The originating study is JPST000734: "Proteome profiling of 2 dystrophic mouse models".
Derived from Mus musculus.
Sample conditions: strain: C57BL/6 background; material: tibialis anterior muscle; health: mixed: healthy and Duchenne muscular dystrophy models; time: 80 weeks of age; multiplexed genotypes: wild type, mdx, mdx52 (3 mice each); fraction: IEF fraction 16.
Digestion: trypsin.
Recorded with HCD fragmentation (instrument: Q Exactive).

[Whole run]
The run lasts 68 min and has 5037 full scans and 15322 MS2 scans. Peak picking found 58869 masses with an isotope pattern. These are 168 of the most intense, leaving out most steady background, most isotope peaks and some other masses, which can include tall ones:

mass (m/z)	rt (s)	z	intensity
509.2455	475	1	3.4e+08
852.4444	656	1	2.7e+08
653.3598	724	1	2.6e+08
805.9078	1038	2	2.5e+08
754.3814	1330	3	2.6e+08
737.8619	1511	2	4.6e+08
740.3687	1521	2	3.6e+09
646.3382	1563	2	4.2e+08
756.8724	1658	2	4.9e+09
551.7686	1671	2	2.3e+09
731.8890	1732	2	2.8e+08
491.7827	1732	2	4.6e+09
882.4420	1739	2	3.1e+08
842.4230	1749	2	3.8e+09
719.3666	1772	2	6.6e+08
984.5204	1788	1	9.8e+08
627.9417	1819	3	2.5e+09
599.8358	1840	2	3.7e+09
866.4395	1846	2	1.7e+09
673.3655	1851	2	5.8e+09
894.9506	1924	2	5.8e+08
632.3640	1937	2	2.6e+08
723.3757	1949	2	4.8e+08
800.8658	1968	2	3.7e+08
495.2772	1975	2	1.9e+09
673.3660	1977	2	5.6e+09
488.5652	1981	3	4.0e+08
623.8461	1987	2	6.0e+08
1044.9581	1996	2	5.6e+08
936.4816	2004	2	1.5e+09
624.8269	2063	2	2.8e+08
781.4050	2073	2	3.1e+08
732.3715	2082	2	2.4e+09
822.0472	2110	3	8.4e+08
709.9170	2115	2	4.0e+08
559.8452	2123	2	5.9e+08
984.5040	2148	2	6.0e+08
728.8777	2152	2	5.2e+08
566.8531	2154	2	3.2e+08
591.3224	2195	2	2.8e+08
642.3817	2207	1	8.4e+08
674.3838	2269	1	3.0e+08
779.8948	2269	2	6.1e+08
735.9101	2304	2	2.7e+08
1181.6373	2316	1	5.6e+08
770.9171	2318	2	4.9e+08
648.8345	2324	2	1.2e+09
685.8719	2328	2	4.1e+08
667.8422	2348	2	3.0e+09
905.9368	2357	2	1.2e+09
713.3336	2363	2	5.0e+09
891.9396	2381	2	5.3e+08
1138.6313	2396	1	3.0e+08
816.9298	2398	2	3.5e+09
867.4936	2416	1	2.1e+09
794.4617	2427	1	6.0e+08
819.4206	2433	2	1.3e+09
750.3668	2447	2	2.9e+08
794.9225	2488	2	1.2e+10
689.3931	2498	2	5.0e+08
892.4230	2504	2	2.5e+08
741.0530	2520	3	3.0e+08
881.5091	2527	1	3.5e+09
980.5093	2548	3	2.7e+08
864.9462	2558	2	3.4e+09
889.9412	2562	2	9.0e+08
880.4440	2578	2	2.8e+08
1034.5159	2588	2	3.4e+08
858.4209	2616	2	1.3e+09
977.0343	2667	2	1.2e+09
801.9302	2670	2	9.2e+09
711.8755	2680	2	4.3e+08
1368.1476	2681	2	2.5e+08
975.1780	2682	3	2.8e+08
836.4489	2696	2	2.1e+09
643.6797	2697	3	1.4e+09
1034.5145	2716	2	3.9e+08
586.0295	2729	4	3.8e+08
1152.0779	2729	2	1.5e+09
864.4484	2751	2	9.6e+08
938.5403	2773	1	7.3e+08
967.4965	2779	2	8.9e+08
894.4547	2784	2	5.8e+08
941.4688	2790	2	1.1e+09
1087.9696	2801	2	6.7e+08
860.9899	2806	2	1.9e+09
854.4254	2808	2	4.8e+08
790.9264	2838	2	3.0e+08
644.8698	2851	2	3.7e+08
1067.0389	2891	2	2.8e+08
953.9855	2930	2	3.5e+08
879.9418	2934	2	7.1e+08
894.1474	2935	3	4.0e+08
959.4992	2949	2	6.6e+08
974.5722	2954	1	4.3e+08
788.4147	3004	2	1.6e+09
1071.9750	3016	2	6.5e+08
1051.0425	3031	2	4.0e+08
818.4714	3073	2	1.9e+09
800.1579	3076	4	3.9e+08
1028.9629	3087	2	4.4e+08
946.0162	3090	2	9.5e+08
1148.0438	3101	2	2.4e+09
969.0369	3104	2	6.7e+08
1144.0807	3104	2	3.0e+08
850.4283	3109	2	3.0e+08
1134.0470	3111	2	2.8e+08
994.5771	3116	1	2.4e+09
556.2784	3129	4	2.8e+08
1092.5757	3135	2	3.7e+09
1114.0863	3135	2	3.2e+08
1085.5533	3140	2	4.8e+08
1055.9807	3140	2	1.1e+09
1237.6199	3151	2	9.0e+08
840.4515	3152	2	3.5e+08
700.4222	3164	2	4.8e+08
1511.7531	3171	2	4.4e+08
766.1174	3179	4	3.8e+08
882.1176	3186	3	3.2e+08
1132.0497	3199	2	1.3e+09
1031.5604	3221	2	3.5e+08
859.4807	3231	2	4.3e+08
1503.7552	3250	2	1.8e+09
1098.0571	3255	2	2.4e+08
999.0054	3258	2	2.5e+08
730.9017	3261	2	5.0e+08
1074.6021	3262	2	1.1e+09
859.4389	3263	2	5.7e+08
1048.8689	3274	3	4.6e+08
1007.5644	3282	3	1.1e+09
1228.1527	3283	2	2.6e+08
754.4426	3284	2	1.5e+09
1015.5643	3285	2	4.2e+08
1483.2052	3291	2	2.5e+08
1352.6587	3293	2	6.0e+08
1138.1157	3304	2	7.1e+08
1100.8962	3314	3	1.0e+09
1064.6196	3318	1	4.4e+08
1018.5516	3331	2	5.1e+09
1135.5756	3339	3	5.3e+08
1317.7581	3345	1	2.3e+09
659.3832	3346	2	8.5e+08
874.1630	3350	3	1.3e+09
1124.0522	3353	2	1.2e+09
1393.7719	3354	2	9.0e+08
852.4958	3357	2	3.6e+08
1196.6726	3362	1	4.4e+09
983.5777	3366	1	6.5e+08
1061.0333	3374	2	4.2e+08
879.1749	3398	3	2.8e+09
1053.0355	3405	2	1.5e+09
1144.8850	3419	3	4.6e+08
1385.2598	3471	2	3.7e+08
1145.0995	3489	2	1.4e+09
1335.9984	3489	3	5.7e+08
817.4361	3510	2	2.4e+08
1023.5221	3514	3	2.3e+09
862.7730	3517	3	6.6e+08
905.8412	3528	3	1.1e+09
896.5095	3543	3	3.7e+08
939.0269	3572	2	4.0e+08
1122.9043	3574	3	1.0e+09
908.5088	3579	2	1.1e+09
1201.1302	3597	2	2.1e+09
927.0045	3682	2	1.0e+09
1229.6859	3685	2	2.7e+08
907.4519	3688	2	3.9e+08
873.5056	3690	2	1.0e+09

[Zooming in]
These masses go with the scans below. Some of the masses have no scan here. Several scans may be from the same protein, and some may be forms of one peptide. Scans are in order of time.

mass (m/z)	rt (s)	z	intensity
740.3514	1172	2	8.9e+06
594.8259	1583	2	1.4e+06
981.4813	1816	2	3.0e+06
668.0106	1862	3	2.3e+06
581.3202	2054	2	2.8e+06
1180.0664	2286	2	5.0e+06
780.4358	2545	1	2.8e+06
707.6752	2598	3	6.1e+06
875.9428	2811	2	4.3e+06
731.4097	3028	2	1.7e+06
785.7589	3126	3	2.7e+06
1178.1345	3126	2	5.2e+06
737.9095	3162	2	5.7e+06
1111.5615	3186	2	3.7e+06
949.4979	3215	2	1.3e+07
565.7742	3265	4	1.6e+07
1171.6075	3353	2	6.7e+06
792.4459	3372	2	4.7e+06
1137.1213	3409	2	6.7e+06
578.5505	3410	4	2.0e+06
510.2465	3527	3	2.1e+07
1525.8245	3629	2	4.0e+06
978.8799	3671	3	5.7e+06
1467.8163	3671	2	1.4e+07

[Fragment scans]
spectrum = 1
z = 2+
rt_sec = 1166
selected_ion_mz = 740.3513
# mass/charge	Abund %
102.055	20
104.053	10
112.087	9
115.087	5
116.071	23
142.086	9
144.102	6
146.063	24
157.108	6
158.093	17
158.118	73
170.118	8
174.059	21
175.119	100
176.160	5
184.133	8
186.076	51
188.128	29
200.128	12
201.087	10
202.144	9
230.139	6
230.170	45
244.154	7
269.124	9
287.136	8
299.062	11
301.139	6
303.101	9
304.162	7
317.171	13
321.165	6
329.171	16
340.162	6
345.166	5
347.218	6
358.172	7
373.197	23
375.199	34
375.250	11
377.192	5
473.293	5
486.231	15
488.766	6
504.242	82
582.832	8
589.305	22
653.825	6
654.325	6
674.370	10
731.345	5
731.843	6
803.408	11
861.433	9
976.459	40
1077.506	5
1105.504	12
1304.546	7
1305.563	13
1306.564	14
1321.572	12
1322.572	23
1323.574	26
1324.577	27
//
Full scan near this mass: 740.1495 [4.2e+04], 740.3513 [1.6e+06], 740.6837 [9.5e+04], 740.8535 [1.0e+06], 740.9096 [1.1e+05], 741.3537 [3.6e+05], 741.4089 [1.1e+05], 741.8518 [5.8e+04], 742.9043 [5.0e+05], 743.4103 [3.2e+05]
Suggested sequence: (ac)-MESNK(tmt)DEAER, very strong
Source protein: DnaJ homolog subfamily B member 12 (Dnajb12, Q9QYI4)
Ion assignments: y1 = 175.119; y2 = 304.162; y3 = 375.199; y4 = 504.242; y6^2 = 488.766; y8^2 = 589.305; y9^2 = 653.825; b1 = 174.059; b2 = 303.101; b5 = 861.433; b6 = 976.459; b7 = 1105.504; y1-18 = 157.108; y1-17 = 158.093; y2-17 = 287.136; y3-17 = 358.172; y4-18 = 486.231; a1 = 146.063; a7 = 1077.506; precursor-18^2 = 731.345; precursor-17^2 = 731.843; internal-EA = 201.087; internal-K(tmt)D = 473.293; internal-SNK(tmt)D = 674.370; immonium E = 102.055; immonium M = 104.053; immonium R-17 = 112.087; whole tag = 230.170; y9^2 13C = 654.325

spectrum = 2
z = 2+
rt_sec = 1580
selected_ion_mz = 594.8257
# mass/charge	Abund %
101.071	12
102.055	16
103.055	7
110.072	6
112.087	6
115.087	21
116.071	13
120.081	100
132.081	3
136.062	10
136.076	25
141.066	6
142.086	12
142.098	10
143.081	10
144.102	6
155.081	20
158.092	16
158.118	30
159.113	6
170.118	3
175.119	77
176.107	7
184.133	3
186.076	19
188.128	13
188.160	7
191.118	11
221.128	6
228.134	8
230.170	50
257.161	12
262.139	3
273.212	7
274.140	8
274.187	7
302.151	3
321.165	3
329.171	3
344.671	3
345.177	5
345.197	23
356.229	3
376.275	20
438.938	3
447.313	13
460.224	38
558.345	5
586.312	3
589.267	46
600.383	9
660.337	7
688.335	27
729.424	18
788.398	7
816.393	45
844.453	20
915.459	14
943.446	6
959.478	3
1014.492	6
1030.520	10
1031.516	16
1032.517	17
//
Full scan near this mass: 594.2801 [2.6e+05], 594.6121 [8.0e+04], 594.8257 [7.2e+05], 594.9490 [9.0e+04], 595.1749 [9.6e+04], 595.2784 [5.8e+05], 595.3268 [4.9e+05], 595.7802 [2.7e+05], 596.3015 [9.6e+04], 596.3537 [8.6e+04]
Suggested sequence: (tmt)-DDEVQVVR, very strong
Source protein: Large ribosomal subunit protein uL24 (Rpl26, P61255)
Ion assignments: y1 = 175.119; y2 = 274.187; y5 = 600.383; y6 = 729.424; y7 = 844.453; b1 = 345.197; b2 = 460.224; b3 = 589.267; b4 = 688.335; b5 = 816.393; b6 = 915.459; y1-17 = 158.092; y2-17 = 257.161; y3-17 = 356.229; a4 = 660.337; a5 = 788.398; precursor-17^2 = 586.312; immonium Q = 101.071; immonium E = 102.055; immonium R-17 = 112.087; whole tag = 230.170

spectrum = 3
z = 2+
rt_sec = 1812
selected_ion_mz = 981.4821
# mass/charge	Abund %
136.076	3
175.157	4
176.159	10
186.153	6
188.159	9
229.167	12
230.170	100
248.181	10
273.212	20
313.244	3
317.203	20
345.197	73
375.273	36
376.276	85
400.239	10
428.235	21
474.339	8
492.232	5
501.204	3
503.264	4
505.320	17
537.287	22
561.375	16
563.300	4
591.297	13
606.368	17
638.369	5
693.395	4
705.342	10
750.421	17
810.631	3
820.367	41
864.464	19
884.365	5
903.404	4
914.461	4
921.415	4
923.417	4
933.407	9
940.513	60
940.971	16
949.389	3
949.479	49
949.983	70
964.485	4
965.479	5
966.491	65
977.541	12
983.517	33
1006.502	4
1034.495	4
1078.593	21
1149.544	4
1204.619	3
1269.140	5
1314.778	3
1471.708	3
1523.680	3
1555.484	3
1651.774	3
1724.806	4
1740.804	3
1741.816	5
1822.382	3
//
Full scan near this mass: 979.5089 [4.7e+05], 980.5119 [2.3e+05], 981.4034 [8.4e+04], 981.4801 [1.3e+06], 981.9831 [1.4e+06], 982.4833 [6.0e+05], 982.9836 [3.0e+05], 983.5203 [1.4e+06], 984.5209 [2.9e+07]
Suggested sequence: (tmt)-DM(ox)YNDTLNGSTEK(tmt), very strong
Source protein: KH domain-containing RNA-binding protein QKI (Qki, Q9QYS9)
Ion assignments: y1 = 376.276; y2 = 505.320; y3 = 606.368; y4 = 693.395; y5 = 750.421; y6 = 864.464; y7 = 977.541; y8 = 1078.593; b1 = 345.197; b2 = 492.232; b5 = 884.365; b2-64 = 428.235; b3-64 = 591.297; b4-64 = 705.342; b5-64 = 820.367; b6-64 = 921.415; b7-64 = 1034.495; a1 = 317.203; precursor-64^2 = 949.479; immonium Y = 136.076; whole tag = 230.170; precursor-64^2 13C = 949.983

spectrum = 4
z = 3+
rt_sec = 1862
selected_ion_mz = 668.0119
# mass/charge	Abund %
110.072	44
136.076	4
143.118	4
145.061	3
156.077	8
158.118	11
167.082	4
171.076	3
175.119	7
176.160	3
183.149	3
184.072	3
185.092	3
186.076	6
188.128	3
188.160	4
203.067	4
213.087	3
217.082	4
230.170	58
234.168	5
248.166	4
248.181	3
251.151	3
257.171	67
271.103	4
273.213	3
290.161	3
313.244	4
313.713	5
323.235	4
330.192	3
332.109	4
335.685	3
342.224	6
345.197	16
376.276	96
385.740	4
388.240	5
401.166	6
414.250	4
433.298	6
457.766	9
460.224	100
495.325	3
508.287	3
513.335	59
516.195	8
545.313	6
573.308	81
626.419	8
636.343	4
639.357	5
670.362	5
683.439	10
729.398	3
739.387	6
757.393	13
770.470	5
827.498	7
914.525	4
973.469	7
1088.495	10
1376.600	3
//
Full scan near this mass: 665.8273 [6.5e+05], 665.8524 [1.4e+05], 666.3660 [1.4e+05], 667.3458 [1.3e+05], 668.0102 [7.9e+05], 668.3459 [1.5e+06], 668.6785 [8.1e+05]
Suggested sequence: (tmt)-DDLPSTDDSGSGLHK(tmt), very strong
Source protein: Zinc finger SWIM domain-containing protein 8 (Zswim8, Q3UHH1)
Ion assignments: y1 = 376.276; y2 = 513.335; y2^2 = 257.171; y3 = 626.419; y3^2 = 313.713; y4 = 683.439; y4^2 = 342.224; y5 = 770.470; y5^2 = 385.740; y6 = 827.498; y6^2 = 414.250; y7 = 914.525; y7^2 = 457.766; b1 = 345.197; b2 = 460.224; b3 = 573.308; b4 = 670.362; b5 = 757.393; b7 = 973.469; b8 = 1088.495; b12 = 1376.600; y2-18 = 495.325; b5-18 = 739.387; a3 = 545.313; a5 = 729.398; internal-SG = 145.061; internal-PS-18 = 167.082; internal-PS = 185.092; internal-DS = 203.067; internal-TD = 217.082; internal-LH = 251.151; internal-TDD = 332.109; internal-PSTD = 401.166; internal-PSTDD = 516.195; immonium H = 110.072; whole tag = 230.170

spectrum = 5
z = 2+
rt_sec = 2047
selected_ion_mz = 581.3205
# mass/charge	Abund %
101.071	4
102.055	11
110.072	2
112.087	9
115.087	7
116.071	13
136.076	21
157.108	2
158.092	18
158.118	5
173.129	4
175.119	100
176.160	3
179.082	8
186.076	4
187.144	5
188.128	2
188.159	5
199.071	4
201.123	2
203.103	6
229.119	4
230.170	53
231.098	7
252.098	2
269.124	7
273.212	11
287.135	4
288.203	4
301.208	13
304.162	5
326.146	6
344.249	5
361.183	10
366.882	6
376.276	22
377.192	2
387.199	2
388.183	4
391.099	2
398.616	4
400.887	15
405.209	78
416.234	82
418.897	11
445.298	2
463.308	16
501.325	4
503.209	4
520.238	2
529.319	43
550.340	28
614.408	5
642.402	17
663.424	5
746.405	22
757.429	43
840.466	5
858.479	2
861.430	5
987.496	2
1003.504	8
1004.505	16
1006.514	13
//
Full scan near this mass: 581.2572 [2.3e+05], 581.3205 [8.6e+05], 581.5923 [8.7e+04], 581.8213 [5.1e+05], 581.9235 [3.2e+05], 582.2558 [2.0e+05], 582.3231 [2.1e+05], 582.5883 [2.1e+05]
Suggested sequence: (tmt)-ADLIDTER, very strong
Source protein: Macrophage scavenger receptor types I and II (Msr1, P30204)
Ion assignments: y1 = 175.119; y2 = 304.162; y3 = 405.209; y4 = 520.238; y6 = 746.405; y7 = 861.430; b1 = 301.208; b2 = 416.234; b3 = 529.319; b4 = 642.402; b5 = 757.429; b6 = 858.479; y1-18 = 157.108; y1-17 = 158.092; y2-17 = 287.135; y3-18 = 387.199; y3-17 = 388.183; y4-17 = 503.209; b6-18 = 840.466; a1 = 273.212; a3 = 501.325; a4 = 614.408; internal-DL-28 = 201.123; internal-TE-28 = 203.103; internal-DL = 229.119; internal-TE = 231.098; immonium E = 102.055; immonium R-17 = 112.087; whole tag = 230.170

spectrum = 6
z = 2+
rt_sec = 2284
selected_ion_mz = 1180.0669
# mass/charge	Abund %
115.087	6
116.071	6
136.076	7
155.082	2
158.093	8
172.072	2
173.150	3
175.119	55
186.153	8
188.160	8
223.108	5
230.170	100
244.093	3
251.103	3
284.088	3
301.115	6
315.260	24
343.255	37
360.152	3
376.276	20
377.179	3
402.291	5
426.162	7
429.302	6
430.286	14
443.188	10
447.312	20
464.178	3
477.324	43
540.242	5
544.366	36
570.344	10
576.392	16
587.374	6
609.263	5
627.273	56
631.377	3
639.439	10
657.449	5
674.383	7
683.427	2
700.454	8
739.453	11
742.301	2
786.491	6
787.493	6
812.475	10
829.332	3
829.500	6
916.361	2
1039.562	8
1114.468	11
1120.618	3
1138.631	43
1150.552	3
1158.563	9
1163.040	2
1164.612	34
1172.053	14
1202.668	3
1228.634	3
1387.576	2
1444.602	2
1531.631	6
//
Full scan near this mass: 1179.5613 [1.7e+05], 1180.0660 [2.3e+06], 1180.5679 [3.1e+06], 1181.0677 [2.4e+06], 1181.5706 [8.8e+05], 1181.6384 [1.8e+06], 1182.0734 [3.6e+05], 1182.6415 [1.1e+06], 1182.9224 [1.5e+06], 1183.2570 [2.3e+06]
Suggested sequence: not identified

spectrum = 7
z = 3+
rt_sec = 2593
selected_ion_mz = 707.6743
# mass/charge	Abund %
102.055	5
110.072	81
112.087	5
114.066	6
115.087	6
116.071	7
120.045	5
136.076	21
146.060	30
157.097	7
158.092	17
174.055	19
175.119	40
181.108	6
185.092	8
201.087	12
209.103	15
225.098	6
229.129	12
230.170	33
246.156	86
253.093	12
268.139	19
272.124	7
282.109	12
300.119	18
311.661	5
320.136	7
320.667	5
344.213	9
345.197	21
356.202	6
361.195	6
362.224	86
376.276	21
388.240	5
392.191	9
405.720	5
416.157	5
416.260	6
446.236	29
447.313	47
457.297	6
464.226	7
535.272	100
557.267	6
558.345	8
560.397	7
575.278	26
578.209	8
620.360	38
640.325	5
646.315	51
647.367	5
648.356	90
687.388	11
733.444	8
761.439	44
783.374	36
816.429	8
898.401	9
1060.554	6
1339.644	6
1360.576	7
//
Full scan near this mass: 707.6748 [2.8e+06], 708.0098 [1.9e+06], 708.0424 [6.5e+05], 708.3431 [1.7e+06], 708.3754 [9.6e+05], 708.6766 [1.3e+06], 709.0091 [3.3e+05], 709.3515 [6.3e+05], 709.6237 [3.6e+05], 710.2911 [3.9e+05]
Suggested sequence: (tmt)-DW(kyn)ILPSDYDHAEAEAR, strong
Source protein: Calumenin (Calu, O35887)
Ion assignments: y1 = 175.119; y2 = 246.156; y4 = 446.236; y5 = 575.278; y6 = 646.315; y7 = 783.374; y7^2 = 392.191; y8 = 898.401; y12 = 1360.576; b1 = 345.197; b2 = 535.272; b3 = 648.356; b4 = 761.439; b7 = 1060.554; y1-17 = 158.092; y2-17 = 229.129; y5-18 = 557.267; a3 = 620.360; a4 = 733.444; internal-PS-28 = 157.097; internal-HA-28 = 181.108; internal-PS = 185.092; internal-AE = 201.087; internal-HA = 209.103; internal-DH-28 = 225.098; internal-DH = 253.093; internal-AEA = 272.124; internal-PSD-18 = 282.109; internal-PSD = 300.119; internal-YDH = 416.157; internal-PSDYD = 578.209; immonium E = 102.055; immonium H = 110.072; immonium R-17 = 112.087; immonium Y = 136.076; whole tag = 230.170

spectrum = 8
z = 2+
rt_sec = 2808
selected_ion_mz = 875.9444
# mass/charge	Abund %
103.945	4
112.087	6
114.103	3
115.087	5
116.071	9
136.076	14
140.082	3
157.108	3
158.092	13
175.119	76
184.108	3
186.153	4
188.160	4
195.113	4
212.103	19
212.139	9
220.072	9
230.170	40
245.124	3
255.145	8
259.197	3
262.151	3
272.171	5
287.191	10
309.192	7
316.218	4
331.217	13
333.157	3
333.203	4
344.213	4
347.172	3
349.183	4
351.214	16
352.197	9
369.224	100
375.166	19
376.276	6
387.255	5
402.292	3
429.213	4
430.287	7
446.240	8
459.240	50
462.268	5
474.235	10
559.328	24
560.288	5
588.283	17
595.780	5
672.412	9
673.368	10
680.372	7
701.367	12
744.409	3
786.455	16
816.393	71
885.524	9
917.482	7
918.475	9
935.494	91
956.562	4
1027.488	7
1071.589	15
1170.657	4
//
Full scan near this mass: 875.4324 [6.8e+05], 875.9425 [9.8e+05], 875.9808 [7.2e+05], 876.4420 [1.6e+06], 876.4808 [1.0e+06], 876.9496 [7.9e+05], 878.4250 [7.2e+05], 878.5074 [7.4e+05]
Suggested sequence: unassigned

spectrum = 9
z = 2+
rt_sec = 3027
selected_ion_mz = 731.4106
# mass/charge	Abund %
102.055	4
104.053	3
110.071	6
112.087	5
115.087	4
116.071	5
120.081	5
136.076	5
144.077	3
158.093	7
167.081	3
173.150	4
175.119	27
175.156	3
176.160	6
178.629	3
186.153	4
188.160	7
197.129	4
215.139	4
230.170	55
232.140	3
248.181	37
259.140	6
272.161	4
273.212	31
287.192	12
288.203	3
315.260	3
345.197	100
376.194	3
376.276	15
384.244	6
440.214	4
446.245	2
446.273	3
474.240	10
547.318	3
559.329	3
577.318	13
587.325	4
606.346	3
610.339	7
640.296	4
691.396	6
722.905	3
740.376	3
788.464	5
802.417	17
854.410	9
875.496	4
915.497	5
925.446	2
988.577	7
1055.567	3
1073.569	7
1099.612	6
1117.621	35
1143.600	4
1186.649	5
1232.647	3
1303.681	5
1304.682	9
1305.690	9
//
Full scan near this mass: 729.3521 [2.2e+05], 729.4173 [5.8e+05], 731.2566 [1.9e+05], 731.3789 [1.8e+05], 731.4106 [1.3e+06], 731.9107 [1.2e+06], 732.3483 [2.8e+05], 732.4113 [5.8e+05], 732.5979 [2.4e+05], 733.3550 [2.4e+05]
Suggested sequence: (tmt)-N(deam)ELSGALTGLTR, very strong
Source protein: Threonine--tRNA ligase 1, cytoplasmic (Tars1, Q9D0R2)
Ion assignments: y1 = 175.119; y4 = 446.273; y5 = 547.318; y8 = 788.464; y9 = 875.496; y10 = 988.577; y11 = 1117.621; b1 = 345.197; b2 = 474.240; b3 = 587.325; b6 = 802.417; b7 = 915.497; b9 = 1073.569; b10 = 1186.649; y1-17 = 158.093; y2-17 = 259.140; y11-18 = 1099.612; b9-18 = 1055.567; a2 = 446.245; a3 = 559.329; internal-LT-18 = 197.129; internal-LT = 215.139; internal-LTG = 272.161; immonium E = 102.055; immonium R-17 = 112.087; whole tag = 230.170

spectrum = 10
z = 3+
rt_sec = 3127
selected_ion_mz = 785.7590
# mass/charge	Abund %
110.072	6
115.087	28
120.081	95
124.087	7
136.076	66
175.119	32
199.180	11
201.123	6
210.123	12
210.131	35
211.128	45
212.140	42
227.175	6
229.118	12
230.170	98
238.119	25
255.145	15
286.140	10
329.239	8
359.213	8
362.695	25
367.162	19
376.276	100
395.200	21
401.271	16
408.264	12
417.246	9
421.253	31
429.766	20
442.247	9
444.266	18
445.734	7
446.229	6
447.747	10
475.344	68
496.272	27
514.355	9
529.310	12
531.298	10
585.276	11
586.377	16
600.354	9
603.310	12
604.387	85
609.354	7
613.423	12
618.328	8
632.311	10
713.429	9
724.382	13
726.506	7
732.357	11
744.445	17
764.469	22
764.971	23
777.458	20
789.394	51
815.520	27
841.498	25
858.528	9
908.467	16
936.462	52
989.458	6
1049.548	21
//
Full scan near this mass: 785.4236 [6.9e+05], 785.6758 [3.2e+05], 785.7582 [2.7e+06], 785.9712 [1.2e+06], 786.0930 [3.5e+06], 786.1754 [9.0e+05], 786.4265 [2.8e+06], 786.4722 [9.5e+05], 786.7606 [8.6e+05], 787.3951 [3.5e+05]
Suggested sequence: (tmt)-VDSSNGFLIDGYPREVK(tmt) via the M+1 peak, strong
Source protein: Adenylate kinase isoenzyme 1 (Ak1, Q9R0Y5)
Ion assignments: y1 = 376.276; y2 = 475.344; y3 = 604.387; b1 = 329.239; b2 = 444.266; b3 = 531.298; b4 = 618.328; b6 = 789.394; b7 = 936.462; b8 = 1049.548; y3-18 = 586.377; a7 = 908.467; internal-LI-28 = 199.180; internal-ID-28 = 201.123; internal-LI = 227.175; internal-ID = 229.118; internal-IDG = 286.140; immonium F = 120.081; immonium Y = 136.076; whole tag = 230.170

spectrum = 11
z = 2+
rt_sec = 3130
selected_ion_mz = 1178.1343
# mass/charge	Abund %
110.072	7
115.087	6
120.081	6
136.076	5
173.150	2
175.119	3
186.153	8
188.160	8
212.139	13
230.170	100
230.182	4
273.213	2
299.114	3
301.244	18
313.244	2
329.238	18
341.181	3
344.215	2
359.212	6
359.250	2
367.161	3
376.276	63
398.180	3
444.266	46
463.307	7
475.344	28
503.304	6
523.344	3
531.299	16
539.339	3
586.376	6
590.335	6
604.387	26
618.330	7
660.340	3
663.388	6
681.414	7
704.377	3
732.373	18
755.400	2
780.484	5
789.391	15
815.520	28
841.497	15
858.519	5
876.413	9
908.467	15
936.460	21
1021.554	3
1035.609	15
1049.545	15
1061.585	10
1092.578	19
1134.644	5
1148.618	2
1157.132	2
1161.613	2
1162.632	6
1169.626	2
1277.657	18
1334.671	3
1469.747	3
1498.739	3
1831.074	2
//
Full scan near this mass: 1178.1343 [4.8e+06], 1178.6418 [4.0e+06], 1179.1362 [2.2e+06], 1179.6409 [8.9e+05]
Suggested sequence: (tmt)-VDSSNGFLIDGYPREVK(tmt) via the M+1 peak, strong
Source protein: Adenylate kinase isoenzyme 1 (Ak1, Q9R0Y5)
Ion assignments: y1 = 376.276; y2 = 475.344; y3 = 604.387; b1 = 329.238; b2 = 444.266; b3 = 531.299; b4 = 618.330; b5 = 732.373; b6 = 789.391; b7 = 936.460; b8 = 1049.545; b9 = 1162.632; b10 = 1277.657; b11 = 1334.671; y1-17 = 359.250; y3-18 = 586.376; a1 = 301.244; a3 = 503.304; a4 = 590.335; a5 = 704.377; a7 = 908.467; a8 = 1021.554; immonium F = 120.081; immonium Y = 136.076; whole tag = 230.170

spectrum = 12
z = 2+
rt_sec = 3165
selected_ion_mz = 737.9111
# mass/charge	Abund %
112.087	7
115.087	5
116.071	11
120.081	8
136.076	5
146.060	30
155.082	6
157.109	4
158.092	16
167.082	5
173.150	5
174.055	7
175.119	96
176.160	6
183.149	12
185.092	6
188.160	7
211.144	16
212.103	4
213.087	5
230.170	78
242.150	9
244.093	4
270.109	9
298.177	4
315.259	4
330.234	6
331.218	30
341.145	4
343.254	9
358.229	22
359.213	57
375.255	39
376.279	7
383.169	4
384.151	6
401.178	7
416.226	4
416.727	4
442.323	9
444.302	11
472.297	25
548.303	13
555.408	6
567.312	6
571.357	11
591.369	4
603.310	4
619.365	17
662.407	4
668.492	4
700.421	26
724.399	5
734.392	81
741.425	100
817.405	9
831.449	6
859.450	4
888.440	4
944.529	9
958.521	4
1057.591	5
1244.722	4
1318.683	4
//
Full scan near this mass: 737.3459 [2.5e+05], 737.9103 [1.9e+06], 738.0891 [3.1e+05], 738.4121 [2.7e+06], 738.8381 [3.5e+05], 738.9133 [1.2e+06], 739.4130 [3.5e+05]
Suggested sequence: no peptide assigned

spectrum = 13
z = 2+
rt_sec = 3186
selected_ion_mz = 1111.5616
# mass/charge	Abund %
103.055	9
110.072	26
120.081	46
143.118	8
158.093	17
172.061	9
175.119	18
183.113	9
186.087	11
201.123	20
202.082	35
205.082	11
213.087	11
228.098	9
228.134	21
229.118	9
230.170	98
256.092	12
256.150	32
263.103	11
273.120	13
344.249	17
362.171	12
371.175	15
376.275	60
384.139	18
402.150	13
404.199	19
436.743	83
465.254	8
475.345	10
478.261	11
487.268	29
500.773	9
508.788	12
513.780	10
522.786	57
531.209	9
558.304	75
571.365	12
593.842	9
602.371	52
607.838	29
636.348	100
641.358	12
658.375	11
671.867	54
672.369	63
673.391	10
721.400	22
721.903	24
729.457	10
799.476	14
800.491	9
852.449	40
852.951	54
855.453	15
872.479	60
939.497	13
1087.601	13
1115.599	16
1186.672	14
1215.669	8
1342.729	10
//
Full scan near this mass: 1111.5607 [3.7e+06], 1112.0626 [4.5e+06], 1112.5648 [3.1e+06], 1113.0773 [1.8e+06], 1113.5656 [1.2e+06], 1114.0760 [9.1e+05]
Suggested sequence: (tmt)-RGTGGVDTAAVGAVFDISNAD, strong
Source protein: Creatine kinase M-type (Ckm, P07310)
Ion assignments: y2 = 205.082; b7 = 872.479; b10 = 1115.599; b10^2 = 558.304; b11^2 = 607.838; b12^2 = 636.348; b13 = 1342.729; b13^2 = 671.867; b14^2 = 721.400; b16^2 = 852.449; b5-17 = 641.358; b7-17 = 855.453; a10 = 1087.601; internal-AVG = 228.134; internal-SNA = 273.120; internal-VFD = 362.171; immonium F = 120.081; whole tag = 230.170; b13^2 13C = 672.369; b14^2 13C = 721.903; b16^2 13C = 852.951

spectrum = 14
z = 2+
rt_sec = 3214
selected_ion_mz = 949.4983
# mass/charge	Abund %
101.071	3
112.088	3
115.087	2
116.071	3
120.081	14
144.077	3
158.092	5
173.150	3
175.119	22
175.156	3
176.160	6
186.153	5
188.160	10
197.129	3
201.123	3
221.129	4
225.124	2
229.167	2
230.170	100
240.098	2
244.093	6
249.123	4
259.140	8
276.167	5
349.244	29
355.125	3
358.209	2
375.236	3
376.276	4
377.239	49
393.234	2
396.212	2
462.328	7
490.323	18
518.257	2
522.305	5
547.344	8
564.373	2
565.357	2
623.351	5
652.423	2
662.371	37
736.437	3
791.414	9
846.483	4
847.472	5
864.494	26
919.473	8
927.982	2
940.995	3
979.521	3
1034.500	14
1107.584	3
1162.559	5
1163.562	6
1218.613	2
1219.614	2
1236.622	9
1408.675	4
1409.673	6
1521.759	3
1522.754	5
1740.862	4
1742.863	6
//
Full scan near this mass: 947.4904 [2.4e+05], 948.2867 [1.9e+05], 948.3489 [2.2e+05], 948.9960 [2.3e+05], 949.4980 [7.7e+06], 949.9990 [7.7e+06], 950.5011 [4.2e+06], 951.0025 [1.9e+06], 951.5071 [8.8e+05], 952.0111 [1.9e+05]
Suggested sequence: (tmt)-FLGDEQDQITFVTR, very strong
Source protein: E3 ubiquitin-protein ligase HUWE1 (Huwe1, Q7TMY8)
Ion assignments: y1 = 175.119; y2 = 276.167; y3 = 375.236; y4 = 522.305; y5 = 623.351; y6 = 736.437; y7 = 864.494; y8 = 979.521; y9 = 1107.584; y10 = 1236.622; y12 = 1408.675; y13 = 1521.759; b1 = 377.239; b2 = 490.323; b3 = 547.344; b4 = 662.371; b5 = 791.414; b6 = 919.473; b7 = 1034.500; b8 = 1162.559; y1-17 = 158.092; y2-17 = 259.140; y3-17 = 358.209; y7-18 = 846.483; y7-17 = 847.472; y10-18 = 1218.613; a1 = 349.244; a2 = 462.328; internal-VT = 201.123; internal-TF-28 = 221.129; internal-QD = 244.093; internal-TF = 249.123; immonium Q = 101.071; immonium R-17 = 112.088; immonium F = 120.081; whole tag = 230.170; b8 13C = 1163.562; y10-18 13C = 1219.614; y12 13C = 1409.673; y13 13C = 1522.754

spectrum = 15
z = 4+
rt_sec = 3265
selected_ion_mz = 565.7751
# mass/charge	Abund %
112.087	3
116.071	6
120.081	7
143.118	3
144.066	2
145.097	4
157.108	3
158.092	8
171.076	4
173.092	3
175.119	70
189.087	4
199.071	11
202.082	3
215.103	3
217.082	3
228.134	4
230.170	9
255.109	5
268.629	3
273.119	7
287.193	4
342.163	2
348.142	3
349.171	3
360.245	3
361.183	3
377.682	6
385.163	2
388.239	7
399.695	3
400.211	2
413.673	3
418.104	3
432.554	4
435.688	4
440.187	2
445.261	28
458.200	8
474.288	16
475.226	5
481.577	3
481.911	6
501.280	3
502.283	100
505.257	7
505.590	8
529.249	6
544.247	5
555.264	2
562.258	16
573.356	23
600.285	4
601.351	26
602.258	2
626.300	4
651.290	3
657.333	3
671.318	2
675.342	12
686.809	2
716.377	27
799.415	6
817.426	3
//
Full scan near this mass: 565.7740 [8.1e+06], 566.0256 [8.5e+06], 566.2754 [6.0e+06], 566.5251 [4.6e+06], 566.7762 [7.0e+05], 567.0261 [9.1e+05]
Suggested sequence: (tmt)-GTGGVDTAAVGAVFDISNADR and a potassium ion in place of a proton (+37.956 Da), position not fixed by the fragments, strong
Source protein: Creatine kinase M-type (Ckm, P07310)
Ion assignments: y1 = 175.119; y3 = 361.183; y4 = 475.226; y5 = 562.258; y6 = 675.342; b1 = 287.193; b2 = 388.239; b3 = 445.261; b4 = 502.283; b5 = 601.351; b6 = 716.377; b7 = 817.426; y1-18 = 157.108; y1-17 = 158.092; y2-17 = 273.119; y4-17 = 458.200; y5-18 = 544.247; y6-18 = 657.333; b7-18 = 799.415; a2 = 360.245; a4 = 474.288; a5 = 573.356; internal-TA-28 = 145.097; internal-TA = 173.092; internal-DT-28 = 189.087; internal-DT-18 = 199.071; internal-SN = 202.082; internal-VD = 215.103; internal-DT = 217.082; internal-AVG = 228.134; immonium R-17 = 112.087; immonium F = 120.081; whole tag = 230.170

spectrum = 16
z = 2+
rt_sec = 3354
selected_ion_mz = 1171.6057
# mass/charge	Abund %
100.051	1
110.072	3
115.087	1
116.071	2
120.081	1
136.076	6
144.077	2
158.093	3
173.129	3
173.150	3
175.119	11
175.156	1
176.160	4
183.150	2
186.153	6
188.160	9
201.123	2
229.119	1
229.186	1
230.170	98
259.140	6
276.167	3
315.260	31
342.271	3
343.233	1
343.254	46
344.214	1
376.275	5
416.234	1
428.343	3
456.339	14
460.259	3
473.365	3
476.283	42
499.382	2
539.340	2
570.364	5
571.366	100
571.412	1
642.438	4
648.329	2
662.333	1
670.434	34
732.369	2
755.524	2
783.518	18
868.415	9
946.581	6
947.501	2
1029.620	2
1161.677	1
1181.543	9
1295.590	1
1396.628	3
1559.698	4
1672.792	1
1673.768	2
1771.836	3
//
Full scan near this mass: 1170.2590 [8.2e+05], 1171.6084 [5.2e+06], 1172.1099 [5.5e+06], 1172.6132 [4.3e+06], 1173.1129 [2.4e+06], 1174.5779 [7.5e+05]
Suggested sequence: (tmt)-IIDVIYTNPSEGYGDSLTR, very strong
Source protein: ATP-binding cassette sub-family B member 10, mitochondrial (Abcb10, Q9JI39)
Ion assignments: y1 = 175.119; y2 = 276.167; y4 = 476.283; y6 = 648.329; y8 = 868.415; y11 = 1181.543; y12 = 1295.590; y13 = 1396.628; y14 = 1559.698; y15 = 1672.792; y16 = 1771.836; b1 = 343.254; b2 = 456.339; b3 = 571.366; b4 = 670.434; b5 = 783.518; b6 = 946.581; b8 = 1161.677; y1-17 = 158.093; y2-17 = 259.140; b7-18 = 1029.620; a1 = 315.260; a2 = 428.343; a4 = 642.438; a5 = 755.524; internal-SL-28 = 173.129; internal-SL = 201.123; internal-ID = 229.119; immonium Y = 136.076; whole tag = 230.170

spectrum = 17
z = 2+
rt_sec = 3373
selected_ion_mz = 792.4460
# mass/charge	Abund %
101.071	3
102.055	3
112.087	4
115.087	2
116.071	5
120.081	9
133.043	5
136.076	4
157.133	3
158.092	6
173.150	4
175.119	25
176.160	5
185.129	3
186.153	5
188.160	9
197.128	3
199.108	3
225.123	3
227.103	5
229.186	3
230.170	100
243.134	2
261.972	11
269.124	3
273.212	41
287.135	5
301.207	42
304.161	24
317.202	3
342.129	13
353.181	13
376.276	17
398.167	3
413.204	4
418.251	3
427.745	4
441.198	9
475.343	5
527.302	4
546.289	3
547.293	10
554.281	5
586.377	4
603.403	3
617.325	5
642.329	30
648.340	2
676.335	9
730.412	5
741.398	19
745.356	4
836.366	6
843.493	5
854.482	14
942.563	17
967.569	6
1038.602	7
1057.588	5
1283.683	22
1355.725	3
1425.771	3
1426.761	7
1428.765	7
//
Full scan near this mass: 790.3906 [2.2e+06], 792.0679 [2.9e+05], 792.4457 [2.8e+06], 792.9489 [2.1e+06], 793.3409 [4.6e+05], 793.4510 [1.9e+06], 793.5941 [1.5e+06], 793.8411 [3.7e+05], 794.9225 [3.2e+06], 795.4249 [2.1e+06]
Suggested sequence: (tmt)-APEDVILALEER, very strong
Source protein: RNA N(6)-adenosine-methyltransferase METTL16 (Mettl16, Q9CQG2)
Ion assignments: y1 = 175.119; y2 = 304.161; y4 = 546.289; y5 = 617.325; y6 = 730.412; y7 = 843.493; y8 = 942.563; y9 = 1057.588; y11 = 1283.683; b1 = 301.207; b3 = 527.302; b4 = 642.329; b5 = 741.398; b6 = 854.482; b7 = 967.569; b8 = 1038.602; y1-17 = 158.092; y2-17 = 287.135; a1 = 273.212; internal-LA-28 = 157.133; internal-LA = 185.129; internal-PE-28 = 199.108; internal-LE-18 = 225.123; internal-PE = 227.103; internal-LE = 243.134; internal-PED = 342.129; internal-PEDV = 441.198; internal-PEDVI = 554.281; immonium E = 102.055; immonium R-17 = 112.087; whole tag = 230.170

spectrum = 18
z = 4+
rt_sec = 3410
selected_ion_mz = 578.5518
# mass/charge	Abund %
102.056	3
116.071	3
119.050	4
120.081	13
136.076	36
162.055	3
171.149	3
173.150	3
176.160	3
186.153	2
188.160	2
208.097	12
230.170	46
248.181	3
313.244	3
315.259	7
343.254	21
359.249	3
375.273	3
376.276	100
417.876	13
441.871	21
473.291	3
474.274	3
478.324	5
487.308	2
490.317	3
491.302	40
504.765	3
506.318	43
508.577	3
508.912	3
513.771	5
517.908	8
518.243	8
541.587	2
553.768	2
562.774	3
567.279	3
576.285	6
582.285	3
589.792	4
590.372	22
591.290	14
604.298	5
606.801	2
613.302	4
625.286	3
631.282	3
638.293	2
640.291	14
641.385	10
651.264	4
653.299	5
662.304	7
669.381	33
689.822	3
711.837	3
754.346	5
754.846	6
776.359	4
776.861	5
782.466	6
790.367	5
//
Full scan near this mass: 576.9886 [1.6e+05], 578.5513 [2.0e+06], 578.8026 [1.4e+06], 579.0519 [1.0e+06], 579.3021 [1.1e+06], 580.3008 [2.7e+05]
Suggested sequence: (tmt)-LYYLTSEADVEAVVDK(tmt) plus a calcium ion in place of two protons (+37.947 Da), site not determined, strong
Source protein: AFG1-like ATPase (Afg1l, Q3V384)
Ion assignments: y1 = 376.276; y2 = 491.302; y3 = 590.372; y9^2 = 606.801; b1 = 343.254; b2 = 506.318; b3 = 669.381; b4 = 782.466; y1-17 = 359.249; y2-18 = 473.291; y2-17 = 474.274; y8-17^2 = 562.774; a1 = 315.259; a2 = 478.324; a3 = 641.385; immonium E = 102.056; immonium Y = 136.076; whole tag = 230.170

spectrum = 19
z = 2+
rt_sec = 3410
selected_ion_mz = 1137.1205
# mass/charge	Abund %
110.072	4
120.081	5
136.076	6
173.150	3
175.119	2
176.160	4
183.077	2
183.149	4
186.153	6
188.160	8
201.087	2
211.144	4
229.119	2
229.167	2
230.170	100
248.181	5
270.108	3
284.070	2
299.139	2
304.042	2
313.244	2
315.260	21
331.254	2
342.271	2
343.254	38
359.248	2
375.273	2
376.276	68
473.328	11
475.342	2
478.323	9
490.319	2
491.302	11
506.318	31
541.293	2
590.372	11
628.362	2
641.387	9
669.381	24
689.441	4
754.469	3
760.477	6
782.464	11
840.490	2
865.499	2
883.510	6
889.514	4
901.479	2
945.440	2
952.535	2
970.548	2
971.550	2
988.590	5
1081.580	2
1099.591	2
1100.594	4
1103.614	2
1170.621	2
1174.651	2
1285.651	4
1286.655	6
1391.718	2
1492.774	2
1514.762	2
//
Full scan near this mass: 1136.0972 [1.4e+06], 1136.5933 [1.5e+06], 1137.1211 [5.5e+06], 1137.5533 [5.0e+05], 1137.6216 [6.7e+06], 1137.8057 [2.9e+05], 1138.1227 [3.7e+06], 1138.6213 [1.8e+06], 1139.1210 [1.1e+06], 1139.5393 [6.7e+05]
Relative to scan 18, this peptide measures about 37.95 Da lighter. Recurring here: scan 18's b1, b2, b3, b4, y1, y2 and y3.
Suggested sequence: (tmt)-LYYLTSEADVEAVVDK(tmt), very strong
Source protein: AFG1-like ATPase (Afg1l, Q3V384)
Ion assignments: y1 = 376.276; y2 = 491.302; y3 = 590.372; y4 = 689.441; y5 = 760.477; y6 = 889.514; y7 = 988.590; y8 = 1103.614; y9 = 1174.651; b1 = 343.254; b2 = 506.318; b3 = 669.381; b4 = 782.464; b5 = 883.510; b6 = 970.548; b7 = 1099.591; b8 = 1170.621; b9 = 1285.651; y1-17 = 359.248; b5-18 = 865.499; b6-18 = 952.535; b7-18 = 1081.580; a1 = 315.260; a2 = 478.323; a3 = 641.387; a4 = 754.469; internal-EA-18 = 183.077; internal-EA = 201.087; internal-VE = 229.119; immonium Y = 136.076; whole tag = 230.170; b6 13C = 971.550; b9 13C = 1286.655

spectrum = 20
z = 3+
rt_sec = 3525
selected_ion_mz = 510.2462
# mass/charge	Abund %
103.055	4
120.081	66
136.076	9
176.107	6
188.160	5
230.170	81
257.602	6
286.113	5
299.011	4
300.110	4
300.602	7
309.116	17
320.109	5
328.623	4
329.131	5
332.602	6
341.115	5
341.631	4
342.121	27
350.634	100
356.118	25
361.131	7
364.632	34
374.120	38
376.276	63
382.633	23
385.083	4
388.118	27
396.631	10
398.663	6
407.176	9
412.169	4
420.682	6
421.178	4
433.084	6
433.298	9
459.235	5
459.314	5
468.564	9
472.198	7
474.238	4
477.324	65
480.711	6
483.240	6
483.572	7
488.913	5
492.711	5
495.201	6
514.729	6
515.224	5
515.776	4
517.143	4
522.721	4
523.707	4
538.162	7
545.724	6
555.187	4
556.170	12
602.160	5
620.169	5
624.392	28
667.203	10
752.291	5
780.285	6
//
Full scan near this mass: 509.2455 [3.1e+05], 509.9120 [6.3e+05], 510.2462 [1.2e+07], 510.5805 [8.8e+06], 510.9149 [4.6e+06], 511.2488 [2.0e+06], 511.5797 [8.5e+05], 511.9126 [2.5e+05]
Suggested sequence: not identified

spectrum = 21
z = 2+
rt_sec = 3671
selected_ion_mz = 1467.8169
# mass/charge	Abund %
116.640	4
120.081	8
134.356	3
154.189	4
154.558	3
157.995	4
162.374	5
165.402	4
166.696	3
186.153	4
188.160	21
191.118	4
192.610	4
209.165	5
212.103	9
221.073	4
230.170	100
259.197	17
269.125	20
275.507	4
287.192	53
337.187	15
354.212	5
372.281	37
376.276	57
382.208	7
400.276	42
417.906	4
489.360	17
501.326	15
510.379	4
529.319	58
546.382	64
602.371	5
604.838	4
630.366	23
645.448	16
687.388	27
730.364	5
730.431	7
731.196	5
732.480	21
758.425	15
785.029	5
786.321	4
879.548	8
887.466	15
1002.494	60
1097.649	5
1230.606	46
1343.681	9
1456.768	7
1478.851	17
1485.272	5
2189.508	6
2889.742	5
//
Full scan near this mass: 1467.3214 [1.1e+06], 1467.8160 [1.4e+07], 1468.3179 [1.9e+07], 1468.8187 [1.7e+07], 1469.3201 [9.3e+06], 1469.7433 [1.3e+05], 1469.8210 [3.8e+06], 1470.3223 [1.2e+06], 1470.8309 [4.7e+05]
Suggested sequence: (tmt)-GIETGAEDIDILPNGLAFFSVGLK(tmt), very strong
Source protein: Serum paraoxonase/arylesterase 2 (Pon2, Q62086)
Ion assignments: y1 = 376.276; y2 = 489.360; y3 = 546.382; y4 = 645.448; y5 = 732.480; y6 = 879.548; y8 = 1097.649; y12 = 1478.851; b1 = 287.192; b2 = 400.276; b3 = 529.319; b4 = 630.366; b5 = 687.388; b6 = 758.425; b7 = 887.466; b8 = 1002.494; b10 = 1230.606; b11 = 1343.681; b12 = 1456.768; a1 = 259.197; a2 = 372.281; a3 = 501.326; a4 = 602.371; a6 = 730.431; internal-PN = 212.103; internal-PNG = 269.125; internal-LPNG = 382.208; immonium F = 120.081; whole tag = 230.170

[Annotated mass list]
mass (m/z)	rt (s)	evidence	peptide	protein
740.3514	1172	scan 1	(ac)-MESNK(tmt)DEAER	Dnajb12
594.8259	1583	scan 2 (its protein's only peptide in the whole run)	(tmt)-DDEVQVVR	Rpl26 (rests on one peptide)
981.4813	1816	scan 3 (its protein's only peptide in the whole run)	(tmt)-DM(ox)YNDTLNGSTEK(tmt)	Qki (rests on one peptide)
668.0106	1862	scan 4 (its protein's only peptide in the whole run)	(tmt)-DDLPSTDDSGSGLHK(tmt)	Zswim8 (rests on one peptide)
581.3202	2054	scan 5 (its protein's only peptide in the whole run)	(tmt)-ADLIDTER	Msr1 (rests on one peptide)
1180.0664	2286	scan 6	not assigned	-
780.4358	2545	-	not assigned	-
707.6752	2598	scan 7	(tmt)-DW(kyn)ILPSDYDHAEAEAR	Calu
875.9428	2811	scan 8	not assigned	-
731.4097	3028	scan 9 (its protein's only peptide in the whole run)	(tmt)-N(deam)ELSGALTGLTR	Tars1 (rests on one peptide)
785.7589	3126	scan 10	(tmt)-VDSSNGFLIDGYPREVK(tmt) via the M+1 peak	Ak1
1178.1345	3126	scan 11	(tmt)-VDSSNGFLIDGYPREVK(tmt) via the M+1 peak	Ak1
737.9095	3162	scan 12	not assigned	-
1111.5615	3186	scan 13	(tmt)-RGTGGVDTAAVGAVFDISNAD	Ckm
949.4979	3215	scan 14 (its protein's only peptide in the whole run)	(tmt)-FLGDEQDQITFVTR	Huwe1 (rests on one peptide)
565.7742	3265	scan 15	(tmt)-GTGGVDTAAVGAVFDISNADR, carrying a potassium ion in place of a proton (+37.956 Da) at an undetermined site	Ckm
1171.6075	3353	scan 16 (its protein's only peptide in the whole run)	(tmt)-IIDVIYTNPSEGYGDSLTR	Abcb10 (rests on one peptide)
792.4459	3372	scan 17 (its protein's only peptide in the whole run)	(tmt)-APEDVILALEER	Mettl16 (rests on one peptide)
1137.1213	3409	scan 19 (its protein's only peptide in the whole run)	(tmt)-LYYLTSEADVEAVVDK(tmt)	Afg1l (rests on one peptide)
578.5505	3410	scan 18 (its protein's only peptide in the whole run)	(tmt)-LYYLTSEADVEAVVDK(tmt) plus a calcium ion in place of two protons (+37.947 Da), site not determined	Afg1l (rests on one peptide)
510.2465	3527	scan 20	not assigned	-
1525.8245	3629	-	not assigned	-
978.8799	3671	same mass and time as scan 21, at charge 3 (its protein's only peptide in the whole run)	(tmt)-GIETGAEDIDILPNGLAFFSVGLK(tmt)	Pon2 (rests on one peptide)
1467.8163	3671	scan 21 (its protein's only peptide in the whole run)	(tmt)-GIETGAEDIDILPNGLAFFSVGLK(tmt)	Pon2 (rests on one peptide)

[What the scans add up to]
- Scans 13 and 15: 2 peptides of Creatine kinase M-type (Ckm, P07310). These scans cover residues 320-341 of its 381 residues.